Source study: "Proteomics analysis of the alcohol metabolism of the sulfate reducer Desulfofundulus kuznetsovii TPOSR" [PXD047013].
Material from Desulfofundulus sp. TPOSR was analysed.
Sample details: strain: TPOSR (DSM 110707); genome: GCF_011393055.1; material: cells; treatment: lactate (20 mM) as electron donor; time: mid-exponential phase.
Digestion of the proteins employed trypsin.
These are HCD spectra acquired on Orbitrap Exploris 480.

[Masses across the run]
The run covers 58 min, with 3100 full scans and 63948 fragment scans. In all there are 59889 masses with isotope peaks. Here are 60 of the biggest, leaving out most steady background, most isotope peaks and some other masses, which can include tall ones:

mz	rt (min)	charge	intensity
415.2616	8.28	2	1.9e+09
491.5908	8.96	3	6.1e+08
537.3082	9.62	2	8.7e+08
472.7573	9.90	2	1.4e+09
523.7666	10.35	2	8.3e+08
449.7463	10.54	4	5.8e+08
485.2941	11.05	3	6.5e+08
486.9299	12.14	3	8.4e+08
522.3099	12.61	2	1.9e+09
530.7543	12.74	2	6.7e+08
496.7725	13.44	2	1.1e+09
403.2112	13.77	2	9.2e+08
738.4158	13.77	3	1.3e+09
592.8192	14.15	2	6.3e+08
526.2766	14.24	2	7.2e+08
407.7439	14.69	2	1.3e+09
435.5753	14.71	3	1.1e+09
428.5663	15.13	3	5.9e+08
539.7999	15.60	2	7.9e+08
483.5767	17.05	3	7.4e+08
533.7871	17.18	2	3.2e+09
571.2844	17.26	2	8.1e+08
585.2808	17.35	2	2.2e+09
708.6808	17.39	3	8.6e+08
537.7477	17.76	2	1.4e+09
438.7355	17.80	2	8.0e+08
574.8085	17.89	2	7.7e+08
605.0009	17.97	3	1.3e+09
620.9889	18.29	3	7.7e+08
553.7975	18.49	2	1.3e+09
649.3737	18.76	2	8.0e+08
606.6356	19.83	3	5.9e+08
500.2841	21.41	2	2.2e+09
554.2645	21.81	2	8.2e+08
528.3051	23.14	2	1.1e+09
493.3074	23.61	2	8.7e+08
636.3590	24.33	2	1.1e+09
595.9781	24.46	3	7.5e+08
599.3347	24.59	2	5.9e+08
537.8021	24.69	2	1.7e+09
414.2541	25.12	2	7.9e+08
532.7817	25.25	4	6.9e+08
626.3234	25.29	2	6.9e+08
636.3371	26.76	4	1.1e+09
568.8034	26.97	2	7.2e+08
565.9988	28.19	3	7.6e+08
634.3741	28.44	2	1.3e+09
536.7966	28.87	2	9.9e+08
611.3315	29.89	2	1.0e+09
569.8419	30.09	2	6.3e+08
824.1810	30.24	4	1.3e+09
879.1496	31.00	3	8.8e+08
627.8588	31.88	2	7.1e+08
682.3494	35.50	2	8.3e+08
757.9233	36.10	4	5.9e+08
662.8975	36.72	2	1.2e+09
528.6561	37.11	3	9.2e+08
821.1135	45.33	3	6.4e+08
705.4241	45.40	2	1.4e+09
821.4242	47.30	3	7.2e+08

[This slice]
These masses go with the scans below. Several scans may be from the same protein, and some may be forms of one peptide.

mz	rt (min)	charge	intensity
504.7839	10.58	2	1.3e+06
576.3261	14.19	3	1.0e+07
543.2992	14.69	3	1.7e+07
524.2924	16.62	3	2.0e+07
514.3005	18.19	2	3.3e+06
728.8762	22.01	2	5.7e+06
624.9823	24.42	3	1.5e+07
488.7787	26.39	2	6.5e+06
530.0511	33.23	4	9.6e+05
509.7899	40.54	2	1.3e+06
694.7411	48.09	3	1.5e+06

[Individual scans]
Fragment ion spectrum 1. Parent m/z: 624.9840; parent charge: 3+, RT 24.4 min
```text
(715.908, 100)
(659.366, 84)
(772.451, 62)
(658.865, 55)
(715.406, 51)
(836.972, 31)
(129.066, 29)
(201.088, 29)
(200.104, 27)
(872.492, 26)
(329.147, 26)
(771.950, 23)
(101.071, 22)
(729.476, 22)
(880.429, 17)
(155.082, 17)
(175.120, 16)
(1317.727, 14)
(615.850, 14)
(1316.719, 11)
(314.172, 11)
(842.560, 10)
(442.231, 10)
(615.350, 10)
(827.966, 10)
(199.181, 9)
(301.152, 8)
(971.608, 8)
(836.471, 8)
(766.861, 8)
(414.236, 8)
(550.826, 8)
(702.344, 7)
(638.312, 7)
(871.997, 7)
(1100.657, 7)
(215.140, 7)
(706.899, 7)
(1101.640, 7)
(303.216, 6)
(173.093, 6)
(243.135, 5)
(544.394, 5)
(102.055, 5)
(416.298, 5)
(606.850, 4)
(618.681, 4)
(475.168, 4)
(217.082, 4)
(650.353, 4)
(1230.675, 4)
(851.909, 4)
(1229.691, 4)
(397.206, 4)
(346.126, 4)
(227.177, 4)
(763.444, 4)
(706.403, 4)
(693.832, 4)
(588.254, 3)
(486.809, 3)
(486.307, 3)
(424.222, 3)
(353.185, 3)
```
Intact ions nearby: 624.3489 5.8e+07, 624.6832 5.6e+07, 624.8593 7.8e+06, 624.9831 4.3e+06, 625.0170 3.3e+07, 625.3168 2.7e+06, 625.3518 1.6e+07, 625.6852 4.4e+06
Fragment matches:
* 101.071 = Q immonium
* 102.055 = E immonium
* 175.120 = y1
* 638.312 = y11^2
* 693.832 = y12-NH3^2
* 702.344 = y12^2
* 766.861 = y13^2
* 851.909 = y15^2
* 880.429 = y16^2
Peptide call: IGGLEQGQEELAGRMER
Estimated confidence: 90%
Protein: Chromosome partition protein Smc (SAMN02745219_02459, A0A1M6IZG0, Desulfofundulus thermosubterraneus)

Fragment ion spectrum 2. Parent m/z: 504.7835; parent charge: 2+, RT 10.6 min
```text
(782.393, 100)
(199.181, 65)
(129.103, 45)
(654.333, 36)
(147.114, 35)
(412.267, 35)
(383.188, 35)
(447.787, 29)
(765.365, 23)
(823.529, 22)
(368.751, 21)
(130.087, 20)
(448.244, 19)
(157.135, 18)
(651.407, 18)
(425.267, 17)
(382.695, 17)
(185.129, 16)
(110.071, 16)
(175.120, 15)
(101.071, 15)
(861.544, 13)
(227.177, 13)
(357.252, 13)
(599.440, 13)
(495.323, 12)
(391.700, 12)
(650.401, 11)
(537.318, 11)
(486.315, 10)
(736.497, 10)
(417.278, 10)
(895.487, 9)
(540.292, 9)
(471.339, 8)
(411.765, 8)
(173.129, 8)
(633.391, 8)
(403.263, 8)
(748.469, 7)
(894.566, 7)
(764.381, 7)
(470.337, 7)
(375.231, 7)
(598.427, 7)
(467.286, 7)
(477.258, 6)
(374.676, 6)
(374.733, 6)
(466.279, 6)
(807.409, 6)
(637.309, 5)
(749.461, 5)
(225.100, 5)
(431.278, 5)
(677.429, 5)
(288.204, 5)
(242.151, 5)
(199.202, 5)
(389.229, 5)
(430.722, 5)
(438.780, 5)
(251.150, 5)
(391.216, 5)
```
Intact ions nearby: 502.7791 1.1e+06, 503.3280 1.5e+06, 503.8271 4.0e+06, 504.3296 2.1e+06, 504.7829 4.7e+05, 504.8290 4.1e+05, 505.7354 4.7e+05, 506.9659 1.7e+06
Fragment matches:
* 101.071 = Q immonium
* 110.071 = H immonium
* 175.120 = y1
* 199.181 = a2
* 227.177 = b2
* 242.151 = internal IQ
* 251.150 = internal HI
* 288.204 = y2
* 382.695 = y6-H2O^2
* 383.188 = y6-NH3^2
* 391.700 = y6^2
* 425.267 = y3
* 448.244 = y7^2
* 540.292 = y4
* 637.309 = y5-NH3
* 654.333 = y5
* 764.381 = y6-H2O
* 765.365 = y6-NH3
* 782.393 = y6
* 895.487 = y7
Peptide call: LIQNDHIR
Estimated confidence: 99%
Protein: Calcineurin-like phosphoesterase domain-containing protein (SAMN02745219_03480, A0A1M6MMS4, Desulfofundulus thermosubterraneus)
Apparently also in the isolation window: LASHKLPIK [z=2] - y1 147.114, b2 185.129, y3 357.252, y4 470.337, b5 537.318, b6 650.401

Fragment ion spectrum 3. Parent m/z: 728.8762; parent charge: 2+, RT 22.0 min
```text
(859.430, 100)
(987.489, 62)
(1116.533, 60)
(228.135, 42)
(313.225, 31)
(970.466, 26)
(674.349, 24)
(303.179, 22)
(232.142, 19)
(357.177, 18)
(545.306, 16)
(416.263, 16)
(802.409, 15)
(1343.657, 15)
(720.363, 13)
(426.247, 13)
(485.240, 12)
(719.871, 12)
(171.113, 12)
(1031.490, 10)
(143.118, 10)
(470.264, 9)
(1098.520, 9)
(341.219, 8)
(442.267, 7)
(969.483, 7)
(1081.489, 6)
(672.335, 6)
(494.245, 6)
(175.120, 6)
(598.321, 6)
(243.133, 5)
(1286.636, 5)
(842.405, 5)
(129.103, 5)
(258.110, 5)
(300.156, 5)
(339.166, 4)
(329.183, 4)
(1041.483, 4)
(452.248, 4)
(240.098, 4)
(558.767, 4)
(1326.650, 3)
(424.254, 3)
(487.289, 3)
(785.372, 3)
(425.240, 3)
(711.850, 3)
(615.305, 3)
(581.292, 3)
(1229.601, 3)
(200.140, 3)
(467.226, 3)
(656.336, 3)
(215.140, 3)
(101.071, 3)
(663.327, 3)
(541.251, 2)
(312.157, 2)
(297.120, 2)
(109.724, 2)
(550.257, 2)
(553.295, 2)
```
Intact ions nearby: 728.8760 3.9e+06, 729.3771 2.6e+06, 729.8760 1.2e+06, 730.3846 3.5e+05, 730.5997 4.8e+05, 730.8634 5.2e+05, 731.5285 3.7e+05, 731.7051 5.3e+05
Against scan 1, this peptide measures about 416.19 Da lighter. The peaks in common include that scan's y1. Moved by the same mass, divided by the ion's charge: that scan's y12^2 to 494.245 (y9^2 here), y13^2 to 558.767 (y10^2 here), y16^2 to 672.335 (y13^2 here).
Fragment matches:
* 101.071 = Q immonium
* 143.118 = a2
* 171.113 = b2
* 175.120 = y1
* 200.140 = a3
* 215.140 = internal LE-CO
* 228.135 = b3
* 232.142 = y2
* 240.098 = internal EQ-H2O
* 243.133 = internal LE
* 258.110 = internal EQ
* 300.156 = internal GLE
* 303.179 = y3
* 313.225 = a4
* 341.219 = b4
* 357.177 = internal GGLE
* 416.263 = y4
* 442.267 = a5
* 452.248 = b5-H2O
* 470.264 = b5
* 485.240 = y9-H2O^2
* 494.245 = y9^2
* 545.306 = y5
* 550.257 = y10-NH3^2
* 558.767 = y10^2
* 581.292 = b6-NH3
* 598.321 = b6
* 615.305 = y11^2
* 656.336 = y6-H2O
* 663.327 = y13-H2O^2
* 672.335 = y13^2
* 674.349 = y6
* 719.871 = precursor-H2O^2
* 720.363 = precursor-NH3^2
* 802.409 = y7
* 842.405 = y8-NH3
* 859.430 = y8
* 969.483 = y9-H2O
* 970.466 = y9-NH3
* 987.489 = y9
* 1041.483 = b10
* 1098.520 = y10-H2O
* 1116.533 = y10
* 1286.636 = y12
* 1343.657 = y13
Peptide call: IGGLEQGQEELAGR
Estimated confidence: 99%
Protein: Chromosome partition protein Smc (SAMN02745219_02459, A0A1M6IZG0, Desulfofundulus thermosubterraneus)

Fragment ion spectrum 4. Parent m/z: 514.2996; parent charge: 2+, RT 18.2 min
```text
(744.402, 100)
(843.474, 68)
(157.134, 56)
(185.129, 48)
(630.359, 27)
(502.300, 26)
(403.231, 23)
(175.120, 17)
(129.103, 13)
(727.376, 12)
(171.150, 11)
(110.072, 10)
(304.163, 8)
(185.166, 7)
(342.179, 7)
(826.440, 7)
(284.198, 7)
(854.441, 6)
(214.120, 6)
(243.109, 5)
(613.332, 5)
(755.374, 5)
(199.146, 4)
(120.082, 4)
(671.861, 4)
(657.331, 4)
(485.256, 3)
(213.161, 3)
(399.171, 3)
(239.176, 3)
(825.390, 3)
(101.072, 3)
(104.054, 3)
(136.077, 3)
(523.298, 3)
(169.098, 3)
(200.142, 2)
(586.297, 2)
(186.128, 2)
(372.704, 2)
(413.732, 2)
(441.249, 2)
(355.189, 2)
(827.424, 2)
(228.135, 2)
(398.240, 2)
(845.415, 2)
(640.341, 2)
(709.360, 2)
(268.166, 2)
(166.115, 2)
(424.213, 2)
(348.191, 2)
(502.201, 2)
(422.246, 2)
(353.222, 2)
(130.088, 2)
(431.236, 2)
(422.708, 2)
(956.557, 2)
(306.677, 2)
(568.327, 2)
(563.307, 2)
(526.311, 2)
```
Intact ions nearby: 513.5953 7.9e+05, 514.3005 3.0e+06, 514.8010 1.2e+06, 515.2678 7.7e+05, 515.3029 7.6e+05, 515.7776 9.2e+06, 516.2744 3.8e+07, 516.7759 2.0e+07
Fragment matches:
* 101.072 = Q immonium
* 157.134 = a2
* 171.150 = internal VV-CO
* 175.120 = y1
* 185.129 = b2
* 185.166 = internal LV-CO
* 199.146 = internal VV
* 200.142 = internal QV-CO
* 213.161 = internal LV
* 214.120 = internal VN
* 228.135 = internal QV
* 243.109 = internal NQ
* 284.198 = b3
* 304.163 = y2
* 306.677 = y5-H2O^2
* 342.179 = internal VNQ
* 372.704 = y6^2
* 398.240 = b4
* 403.231 = y3
* 441.249 = internal VNQV
* 502.300 = y4
* 613.332 = y5-NH3
* 630.359 = y5
* 727.376 = y6-NH3
* 744.402 = y6
* 826.440 = y7-NH3
* 843.474 = y7
* 956.557 = y8
Peptide call: ALVNQVVER
Estimated confidence: 99%
Protein: histidine kinase (SAMN02745219_00699, A0A1M6CJY3, Desulfofundulus thermosubterraneus)

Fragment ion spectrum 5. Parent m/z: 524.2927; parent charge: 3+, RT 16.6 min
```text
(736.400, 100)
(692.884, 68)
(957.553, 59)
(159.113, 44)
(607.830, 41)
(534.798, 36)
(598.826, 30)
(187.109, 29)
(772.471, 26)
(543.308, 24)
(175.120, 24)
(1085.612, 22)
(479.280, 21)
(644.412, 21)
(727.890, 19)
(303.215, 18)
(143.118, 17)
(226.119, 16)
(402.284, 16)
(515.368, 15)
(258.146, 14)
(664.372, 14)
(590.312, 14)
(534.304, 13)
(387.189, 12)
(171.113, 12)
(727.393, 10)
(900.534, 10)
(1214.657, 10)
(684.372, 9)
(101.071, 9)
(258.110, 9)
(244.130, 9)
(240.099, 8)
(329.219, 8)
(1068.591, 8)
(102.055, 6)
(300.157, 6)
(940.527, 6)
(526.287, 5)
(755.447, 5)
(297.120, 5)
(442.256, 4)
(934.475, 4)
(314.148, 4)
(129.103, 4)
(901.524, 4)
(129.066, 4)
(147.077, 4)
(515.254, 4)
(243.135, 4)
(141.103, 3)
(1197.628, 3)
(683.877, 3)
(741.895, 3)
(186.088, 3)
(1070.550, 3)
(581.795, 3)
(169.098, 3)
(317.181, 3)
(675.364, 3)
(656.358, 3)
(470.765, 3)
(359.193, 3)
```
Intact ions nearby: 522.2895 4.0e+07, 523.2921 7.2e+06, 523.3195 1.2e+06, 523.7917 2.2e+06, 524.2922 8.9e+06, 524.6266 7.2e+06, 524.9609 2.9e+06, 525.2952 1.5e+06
Fragment matches:
* 101.071 = Q immonium
* 102.055 = E immonium
* 143.118 = internal GL-CO
* 159.113 = a2
* 169.098 = b2-H2O
* 171.113 = internal GL
* 175.120 = y1
* 186.088 = internal QG
* 187.109 = b2
* 226.119 = b3-H2O
* 240.099 = internal EQ-H2O
* 243.135 = internal LE
* 244.130 = b3
* 258.110 = internal EQ
* 258.146 = internal SGL
* 300.157 = internal GLE
* 303.215 = y2
* 314.148 = internal QGQ
* 387.189 = internal SGLE
* 402.284 = y3
* 442.256 = y7-NH3^2
* 470.765 = y8-NH3^2
* 479.280 = y8^2
* 515.368 = y4
* 534.304 = y9-H2O^2
* 534.798 = y9-NH3^2
* 543.308 = y9^2
* 598.826 = y10-H2O^2
* 607.830 = y10^2
* 644.412 = y5
* 664.372 = y11^2
* 683.877 = y12-H2O^2
* 684.372 = y12-NH3^2
* 692.884 = y12^2
* 727.393 = y13-H2O^2
* 727.890 = y13-NH3^2
* 736.400 = y13^2
* 755.447 = y6-NH3
* 772.471 = y6
* 900.534 = y7
* 940.527 = y8-NH3
* 957.553 = y8
* 1068.591 = y9-NH3
* 1085.612 = y9
* 1197.628 = y10-NH3
* 1214.657 = y10
Peptide call: VSGLEQGQQELVKR
Estimated confidence: 99%
Protein: Chromosome partition protein Smc (SAMN02745219_02459, A0A1M6IZG0, Desulfofundulus thermosubterraneus)

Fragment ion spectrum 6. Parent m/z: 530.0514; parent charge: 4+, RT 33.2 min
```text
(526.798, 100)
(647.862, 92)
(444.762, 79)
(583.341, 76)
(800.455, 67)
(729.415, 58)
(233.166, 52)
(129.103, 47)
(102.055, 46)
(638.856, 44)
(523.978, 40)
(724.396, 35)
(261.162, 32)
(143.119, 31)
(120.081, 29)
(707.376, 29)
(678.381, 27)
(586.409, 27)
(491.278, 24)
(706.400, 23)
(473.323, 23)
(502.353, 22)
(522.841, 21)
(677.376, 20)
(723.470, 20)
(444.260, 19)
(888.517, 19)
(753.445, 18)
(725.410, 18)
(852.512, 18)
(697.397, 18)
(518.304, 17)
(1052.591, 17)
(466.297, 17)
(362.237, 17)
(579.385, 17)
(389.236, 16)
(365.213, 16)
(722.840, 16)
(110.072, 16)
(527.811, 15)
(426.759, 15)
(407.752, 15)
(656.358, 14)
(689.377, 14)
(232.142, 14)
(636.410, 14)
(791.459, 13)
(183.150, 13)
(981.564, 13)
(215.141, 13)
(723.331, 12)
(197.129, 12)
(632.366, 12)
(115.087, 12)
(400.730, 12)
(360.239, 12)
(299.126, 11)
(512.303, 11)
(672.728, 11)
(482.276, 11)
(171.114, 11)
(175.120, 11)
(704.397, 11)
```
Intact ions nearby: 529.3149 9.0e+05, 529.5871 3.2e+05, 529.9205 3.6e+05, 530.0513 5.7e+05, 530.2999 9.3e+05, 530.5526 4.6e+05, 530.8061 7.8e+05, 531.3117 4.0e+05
Fragment matches:
* 102.055 = E immonium
* 110.072 = H immonium
* 143.119 = internal AV-CO
* 171.114 = internal AV
* 175.120 = y1
* 232.142 = y2
* 261.162 = b5-NH3^2
* 360.239 = y3
* 362.237 = y6^2
* 389.236 = y10^3
* 426.759 = y7^2
* 473.323 = y4
* 482.276 = y8-H2O^2
* 491.278 = y8^2
* 526.798 = y9^2
* 583.341 = y10^2
* 586.409 = y5
* 638.856 = y11-H2O^2
* 647.862 = y11^2
* 697.397 = y12^2
* 706.400 = b7-H2O
* 707.376 = b7-NH3
* 723.470 = y6
* 724.396 = b7
* 852.512 = y7
* 981.564 = y8
* 1052.591 = y9
Peptide call: QLKPADAVEIAEEHLLKGR
Estimated confidence: 99%
Protein: NAD(P)-dependent iron-only hydrogenase diaphorase component flavoprotein (SAMN02745219_01251, A0A1M6EML6, Desulfofundulus thermosubterraneus)

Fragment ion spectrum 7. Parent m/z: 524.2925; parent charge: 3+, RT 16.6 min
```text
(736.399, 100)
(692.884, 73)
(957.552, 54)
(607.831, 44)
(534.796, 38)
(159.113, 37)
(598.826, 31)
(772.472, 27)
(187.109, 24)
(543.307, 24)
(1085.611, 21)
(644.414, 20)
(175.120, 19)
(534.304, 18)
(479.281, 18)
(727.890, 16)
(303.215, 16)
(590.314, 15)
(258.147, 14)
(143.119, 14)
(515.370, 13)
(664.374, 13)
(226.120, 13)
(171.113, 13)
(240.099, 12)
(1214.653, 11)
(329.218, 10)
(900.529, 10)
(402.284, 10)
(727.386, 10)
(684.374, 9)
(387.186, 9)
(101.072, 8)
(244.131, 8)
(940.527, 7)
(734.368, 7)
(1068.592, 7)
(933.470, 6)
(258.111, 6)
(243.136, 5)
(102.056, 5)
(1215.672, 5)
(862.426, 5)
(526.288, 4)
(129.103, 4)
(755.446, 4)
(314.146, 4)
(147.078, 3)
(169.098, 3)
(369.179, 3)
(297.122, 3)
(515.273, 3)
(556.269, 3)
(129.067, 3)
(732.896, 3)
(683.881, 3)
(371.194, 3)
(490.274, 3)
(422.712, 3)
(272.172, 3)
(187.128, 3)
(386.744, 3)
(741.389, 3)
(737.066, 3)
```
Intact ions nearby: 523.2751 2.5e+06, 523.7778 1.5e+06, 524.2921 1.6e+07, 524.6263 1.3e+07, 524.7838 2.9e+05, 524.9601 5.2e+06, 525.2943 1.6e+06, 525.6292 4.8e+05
The same precursor as scan 5 and at about the same time. Shared peaks include that scan's y8^2, y9, y9^2, y10, y10^2, y11^2, y12^2 and y13^2.
Fragment matches:
* 101.072 = Q immonium
* 102.056 = E immonium
* 143.119 = internal GL-CO
* 159.113 = a2
* 169.098 = b2-H2O
* 171.113 = internal GL
* 175.120 = y1
* 187.109 = b2
* 226.120 = b3-H2O
* 240.099 = internal EQ-H2O
* 243.136 = internal LE
* 244.131 = b3
* 258.111 = internal EQ
* 258.147 = internal SGL
* 303.215 = y2
* 314.146 = internal QGQ
* 371.194 = internal LEQ
* 386.744 = y6^2
* 387.186 = internal SGLE
* 402.284 = y3
* 479.281 = y8^2
* 515.370 = y4
* 534.304 = y9-H2O^2
* 534.796 = y9-NH3^2
* 543.307 = y9^2
* 598.826 = y10-H2O^2
* 607.831 = y10^2
* 644.414 = y5
* 664.374 = y11^2
* 683.881 = y12-H2O^2
* 684.374 = y12-NH3^2
* 692.884 = y12^2
* 727.890 = y13-NH3^2
* 736.399 = y13^2
* 755.446 = y6-NH3
* 772.472 = y6
* 900.529 = y7
* 940.527 = y8-NH3
* 957.552 = y8
* 1068.592 = y9-NH3
* 1085.611 = y9
* 1214.653 = y10
Peptide call: VSGLEQGQQELVKR
Estimated confidence: 99%
Protein: Chromosome partition protein Smc (SAMN02745219_02459, A0A1M6IZG0, Desulfofundulus thermosubterraneus)

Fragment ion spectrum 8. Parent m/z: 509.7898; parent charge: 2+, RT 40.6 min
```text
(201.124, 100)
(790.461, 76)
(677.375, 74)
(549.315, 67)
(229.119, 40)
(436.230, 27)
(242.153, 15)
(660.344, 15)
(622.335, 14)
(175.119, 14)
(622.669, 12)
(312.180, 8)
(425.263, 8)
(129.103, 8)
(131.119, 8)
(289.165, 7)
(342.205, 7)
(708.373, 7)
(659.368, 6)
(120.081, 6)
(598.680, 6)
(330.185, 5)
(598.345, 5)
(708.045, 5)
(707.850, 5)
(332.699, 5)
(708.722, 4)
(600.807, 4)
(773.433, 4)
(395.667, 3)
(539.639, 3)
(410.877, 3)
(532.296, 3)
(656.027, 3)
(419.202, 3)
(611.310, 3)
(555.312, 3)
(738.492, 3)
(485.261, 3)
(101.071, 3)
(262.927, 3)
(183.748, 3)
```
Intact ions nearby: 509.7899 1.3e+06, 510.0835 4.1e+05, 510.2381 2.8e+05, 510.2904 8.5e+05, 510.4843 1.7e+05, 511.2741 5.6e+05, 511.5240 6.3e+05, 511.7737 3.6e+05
Fragment matches:
* 101.071 = Q immonium
* 120.081 = F immonium
* 175.119 = y1
* 201.124 = a2
* 229.119 = b2
* 242.153 = internal LQ
* 289.165 = y2
* 342.205 = b3
* 419.202 = y3-NH3
* 436.230 = y3
* 532.296 = y4-NH3
* 549.315 = y4
* 660.344 = y5-NH3
* 677.375 = y5
* 773.433 = y6-NH3
* 790.461 = y6
Peptide call: DILQLFNR
Estimated confidence: 99%
Protein: Uncharacterized protein (SAMN02745219_00279, A0A1M6B2R5, Desulfofundulus thermosubterraneus)

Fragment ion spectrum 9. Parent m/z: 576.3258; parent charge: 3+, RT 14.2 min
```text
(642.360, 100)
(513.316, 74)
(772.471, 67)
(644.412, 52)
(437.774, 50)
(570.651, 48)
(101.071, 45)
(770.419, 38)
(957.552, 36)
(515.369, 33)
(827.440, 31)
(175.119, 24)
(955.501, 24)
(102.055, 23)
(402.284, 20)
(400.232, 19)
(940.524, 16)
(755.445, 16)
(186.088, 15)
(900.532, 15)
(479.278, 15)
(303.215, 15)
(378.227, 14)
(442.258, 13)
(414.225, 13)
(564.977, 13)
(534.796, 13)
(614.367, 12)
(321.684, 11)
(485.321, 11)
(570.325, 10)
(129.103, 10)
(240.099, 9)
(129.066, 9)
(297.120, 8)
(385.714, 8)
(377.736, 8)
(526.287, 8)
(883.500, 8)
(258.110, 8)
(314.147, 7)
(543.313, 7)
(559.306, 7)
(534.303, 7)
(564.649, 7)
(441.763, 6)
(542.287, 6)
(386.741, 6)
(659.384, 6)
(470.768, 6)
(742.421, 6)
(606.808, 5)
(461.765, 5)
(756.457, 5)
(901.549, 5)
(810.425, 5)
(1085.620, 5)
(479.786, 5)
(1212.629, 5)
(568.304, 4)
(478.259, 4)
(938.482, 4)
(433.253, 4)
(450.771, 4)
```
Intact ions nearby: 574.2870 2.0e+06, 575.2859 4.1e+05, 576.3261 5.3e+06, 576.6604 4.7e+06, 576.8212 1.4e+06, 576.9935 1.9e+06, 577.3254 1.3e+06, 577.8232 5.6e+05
Relative to scan 5, this peptide measures about 156.10 Da heavier. Recurring here: scan 5's y4, y5, y6, y7, y8, y8^2, y9 and y9^2. Moved by the same mass: that scan's b3 to 400.232 (b4 here).
Fragment matches:
* 101.071 = Q immonium
* 102.055 = E immonium
* 175.119 = y1
* 186.088 = internal QG
* 240.099 = internal EQ-H2O
* 258.110 = internal EQ
* 303.215 = y2
* 314.147 = internal QGQ
* 321.684 = b6^2
* 377.736 = y6-H2O^2
* 378.227 = y6-NH3^2
* 385.714 = b7^2
* 386.741 = y6^2
* 400.232 = b4
* 402.284 = y3
* 414.225 = b8^2
* 441.763 = y7-H2O^2
* 442.258 = y7-NH3^2
* 450.771 = y7^2
* 470.768 = y8-NH3^2
* 478.259 = b9^2
* 479.278 = y8^2
* 485.321 = a5
* 513.316 = b5
* 515.369 = y4
* 534.303 = y9-H2O^2
* 534.796 = y9-NH3^2
* 542.287 = b10^2
* 543.313 = y9^2
* 570.325 = precursor-H2O^3
* 570.651 = precursor-NH3^3
* 606.808 = b11^2
* 614.367 = a6
* 642.360 = b6
* 644.412 = y5
* 742.421 = a7
* 755.445 = y6-NH3
* 770.419 = b7
* 772.471 = y6
* 827.440 = b8
* 883.500 = y7-NH3
* 900.532 = y7
* 938.482 = b9-NH3
* 940.524 = y8-NH3
* 955.501 = b9
* 957.552 = y8
* 1085.620 = y9
Peptide call: RVSGLEQGQQELVKR
Estimated confidence: 99%
Protein: Chromosome partition protein Smc (SAMN02745219_02459, A0A1M6IZG0, Desulfofundulus thermosubterraneus)

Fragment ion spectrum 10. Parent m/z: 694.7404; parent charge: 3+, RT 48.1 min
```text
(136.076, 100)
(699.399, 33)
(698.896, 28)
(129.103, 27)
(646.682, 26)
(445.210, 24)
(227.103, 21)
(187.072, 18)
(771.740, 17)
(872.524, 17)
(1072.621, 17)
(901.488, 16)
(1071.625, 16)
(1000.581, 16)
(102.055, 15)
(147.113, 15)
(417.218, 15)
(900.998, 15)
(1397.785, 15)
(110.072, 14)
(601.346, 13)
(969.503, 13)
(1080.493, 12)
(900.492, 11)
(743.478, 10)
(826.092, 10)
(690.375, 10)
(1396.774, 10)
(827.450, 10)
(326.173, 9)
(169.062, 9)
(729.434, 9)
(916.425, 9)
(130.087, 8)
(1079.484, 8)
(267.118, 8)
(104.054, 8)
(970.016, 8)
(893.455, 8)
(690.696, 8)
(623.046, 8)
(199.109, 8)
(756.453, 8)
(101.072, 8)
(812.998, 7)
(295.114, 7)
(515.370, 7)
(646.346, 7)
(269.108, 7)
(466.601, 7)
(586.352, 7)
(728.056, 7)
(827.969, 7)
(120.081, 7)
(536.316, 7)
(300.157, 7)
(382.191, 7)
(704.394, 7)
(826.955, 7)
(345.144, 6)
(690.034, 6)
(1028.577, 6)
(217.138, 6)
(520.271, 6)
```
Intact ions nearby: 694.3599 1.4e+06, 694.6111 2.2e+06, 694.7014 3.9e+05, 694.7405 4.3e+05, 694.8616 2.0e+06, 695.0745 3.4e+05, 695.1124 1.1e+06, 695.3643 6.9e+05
Fragment matches:
* 101.072 = Q immonium
* 102.055 = E immonium
* 345.144 = b3
* 417.218 = y3
* 601.346 = y5
* 699.399 = b6
* 729.434 = y6
* 756.453 = y13^2
* 812.998 = y14^2
* 1028.577 = y9
Peptide call: SEQLLKEILGELKALNQR
Estimated confidence: 90%
Protein: Chromosome partition protein Smc (SAMN02745219_02459, A0A1M6IZG0, Desulfofundulus thermosubterraneus)
Apparently also in the isolation window: EGLYMIMHFNAAPEVAQELDRVLK [z=4] - y1 147.113, b2 187.072, b3 300.157, y4 515.370, y6 743.478, y7 872.524, y8 1000.581, y12 1396.774

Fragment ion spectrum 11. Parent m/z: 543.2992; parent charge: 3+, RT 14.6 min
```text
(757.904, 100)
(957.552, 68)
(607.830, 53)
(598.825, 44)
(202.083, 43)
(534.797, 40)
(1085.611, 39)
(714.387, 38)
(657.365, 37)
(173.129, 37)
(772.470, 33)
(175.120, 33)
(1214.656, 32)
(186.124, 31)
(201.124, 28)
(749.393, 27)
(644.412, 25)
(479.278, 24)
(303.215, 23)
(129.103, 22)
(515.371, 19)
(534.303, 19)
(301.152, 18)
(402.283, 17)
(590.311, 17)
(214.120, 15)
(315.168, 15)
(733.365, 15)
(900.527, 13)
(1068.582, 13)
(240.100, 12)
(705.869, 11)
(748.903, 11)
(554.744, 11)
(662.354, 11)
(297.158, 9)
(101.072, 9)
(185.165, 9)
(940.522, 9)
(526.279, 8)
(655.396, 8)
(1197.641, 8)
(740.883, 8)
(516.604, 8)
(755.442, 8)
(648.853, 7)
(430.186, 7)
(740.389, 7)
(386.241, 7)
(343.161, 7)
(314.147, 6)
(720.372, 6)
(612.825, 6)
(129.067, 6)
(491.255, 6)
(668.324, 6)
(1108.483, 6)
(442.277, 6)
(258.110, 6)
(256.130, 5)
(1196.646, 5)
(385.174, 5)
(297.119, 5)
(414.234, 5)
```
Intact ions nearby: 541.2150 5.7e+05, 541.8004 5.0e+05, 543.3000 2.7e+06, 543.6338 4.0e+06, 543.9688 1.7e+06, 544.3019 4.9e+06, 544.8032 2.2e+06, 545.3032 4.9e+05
Fragment matches:
* 101.072 = Q immonium
* 173.129 = a2
* 175.120 = y1
* 186.124 = internal NV-CO
* 201.124 = b2
* 202.083 = internal SN
* 214.120 = internal NV
* 240.100 = internal EQ-H2O
* 258.110 = internal EQ
* 297.158 = b3-H2O
* 301.152 = internal SNV
* 303.215 = y2
* 314.147 = internal QGQ
* 315.168 = b3
* 343.161 = internal NVE
* 386.241 = a4
* 402.283 = y3
* 414.234 = b4
* 479.278 = y8^2
* 515.371 = y4
* 534.303 = y9-H2O^2
* 534.797 = y9-NH3^2
* 598.825 = y10-H2O^2
* 607.830 = y10^2
* 644.412 = y5
* 648.853 = y11-NH3^2
* 657.365 = y11^2
* 705.869 = y12-NH3^2
* 714.387 = y12^2
* 748.903 = y13-H2O^2
* 749.393 = y13-NH3^2
* 755.442 = y6-NH3
* 757.904 = y13^2
* 772.470 = y6
* 900.527 = y7
* 940.522 = y8-NH3
* 957.552 = y8
* 1068.582 = y9-NH3
* 1085.611 = y9
* 1196.646 = y10-H2O
* 1214.656 = y10
Peptide call: ISNVEQGQQELVKR
Estimated confidence: 99%
Protein: Chromosome partition protein Smc (SAMN02745219_02459, A0A1M6IZG0, Desulfofundulus thermosubterraneus)

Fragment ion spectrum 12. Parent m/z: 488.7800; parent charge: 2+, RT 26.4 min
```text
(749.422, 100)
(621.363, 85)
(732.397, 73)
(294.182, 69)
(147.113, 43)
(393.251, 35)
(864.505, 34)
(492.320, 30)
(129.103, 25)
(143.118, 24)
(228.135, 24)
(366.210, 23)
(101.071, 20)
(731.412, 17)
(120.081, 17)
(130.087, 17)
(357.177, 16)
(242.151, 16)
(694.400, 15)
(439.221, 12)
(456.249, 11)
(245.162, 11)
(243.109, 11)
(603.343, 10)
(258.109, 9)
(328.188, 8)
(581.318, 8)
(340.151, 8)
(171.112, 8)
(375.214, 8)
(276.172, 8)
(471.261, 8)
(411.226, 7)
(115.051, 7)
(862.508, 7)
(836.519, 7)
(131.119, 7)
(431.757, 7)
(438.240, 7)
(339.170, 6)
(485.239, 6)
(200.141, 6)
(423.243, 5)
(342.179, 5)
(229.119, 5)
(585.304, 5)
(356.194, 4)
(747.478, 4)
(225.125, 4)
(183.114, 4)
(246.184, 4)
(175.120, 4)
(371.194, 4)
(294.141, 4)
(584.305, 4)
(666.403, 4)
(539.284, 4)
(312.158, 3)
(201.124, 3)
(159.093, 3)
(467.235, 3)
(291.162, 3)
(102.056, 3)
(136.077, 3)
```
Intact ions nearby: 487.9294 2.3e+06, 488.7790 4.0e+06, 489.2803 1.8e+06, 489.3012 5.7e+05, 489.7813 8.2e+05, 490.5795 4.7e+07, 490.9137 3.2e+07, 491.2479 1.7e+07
Fragment matches:
* 101.071 = Q immonium
* 102.056 = E immonium
* 115.051 = b2
* 120.081 = F immonium
* 129.103 = y1-H2O
* 130.087 = y1-NH3
* 143.118 = internal GI-CO
* 147.113 = y1
* 171.112 = internal GI
* 200.141 = a3
* 201.124 = internal EV-CO
* 228.135 = b3
* 229.119 = internal EV
* 242.151 = internal IQ
* 258.109 = internal QE
* 276.172 = y2-H2O
* 294.182 = y2
* 328.188 = internal EVV
* 339.170 = b4-NH3
* 356.194 = b4
* 357.177 = internal QEV
* 366.210 = y6-H2O^2
* 371.194 = internal IQE
* 375.214 = y6^2
* 393.251 = y3
* 423.243 = y7-NH3^2
* 431.757 = y7^2
* 456.249 = internal QEVV
* 485.239 = b5
* 492.320 = y4
* 584.305 = b6
* 621.363 = y5
* 731.412 = y6-H2O
* 732.397 = y6-NH3
* 749.422 = y6
* 862.508 = y7
Peptide call: GGIQEVVFK
Estimated confidence: 99%
Protein: N-acetylmuramoyl-L-alanine amidase (SAMN02745219_02472, A0A1M6J073, Desulfofundulus thermosubterraneus)

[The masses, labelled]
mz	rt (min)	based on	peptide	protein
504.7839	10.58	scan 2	LIQNDHIR	Calcineurin-like phosphoesterase domain-containing protein (A0A1M6MMS4)
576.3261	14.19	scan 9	RVSGLEQGQQELVKR	Chromosome partition protein Smc (A0A1M6IZG0)
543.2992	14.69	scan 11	ISNVEQGQQELVKR	Chromosome partition protein Smc (A0A1M6IZG0)
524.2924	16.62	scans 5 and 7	VSGLEQGQQELVKR	Chromosome partition protein Smc (A0A1M6IZG0)
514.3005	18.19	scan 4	ALVNQVVER	histidine kinase (A0A1M6CJY3)
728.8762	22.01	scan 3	IGGLEQGQEELAGR	Chromosome partition protein Smc (A0A1M6IZG0)
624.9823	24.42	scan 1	IGGLEQGQEELAGRMER	Chromosome partition protein Smc (A0A1M6IZG0)
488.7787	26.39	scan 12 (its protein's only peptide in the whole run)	GGIQEVVFK	N-acetylmuramoyl-L-alanine amidase (A0A1M6J073) (rests on one peptide)
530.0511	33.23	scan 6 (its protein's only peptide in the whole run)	QLKPADAVEIAEEHLLKGR	NAD(P)-dependent iron-only hydrogenase diaphorase component flavoprotein (A0A1M6EML6) (rests on one peptide)
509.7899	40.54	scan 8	DILQLFNR	Uncharacterized protein (A0A1M6B2R5)
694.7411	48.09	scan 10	SEQLLKEILGELKALNQR	Chromosome partition protein Smc (A0A1M6IZG0)

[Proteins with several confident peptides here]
- Scans 1, 3, 5, 7, 9, 10 and 11: 6 peptides of Chromosome partition protein Smc (SAMN02745219_02459, A0A1M6IZG0, Desulfofundulus thermosubterraneus). These scans cover residues 2-19, 34-50 and 104-131 of its 255 residues.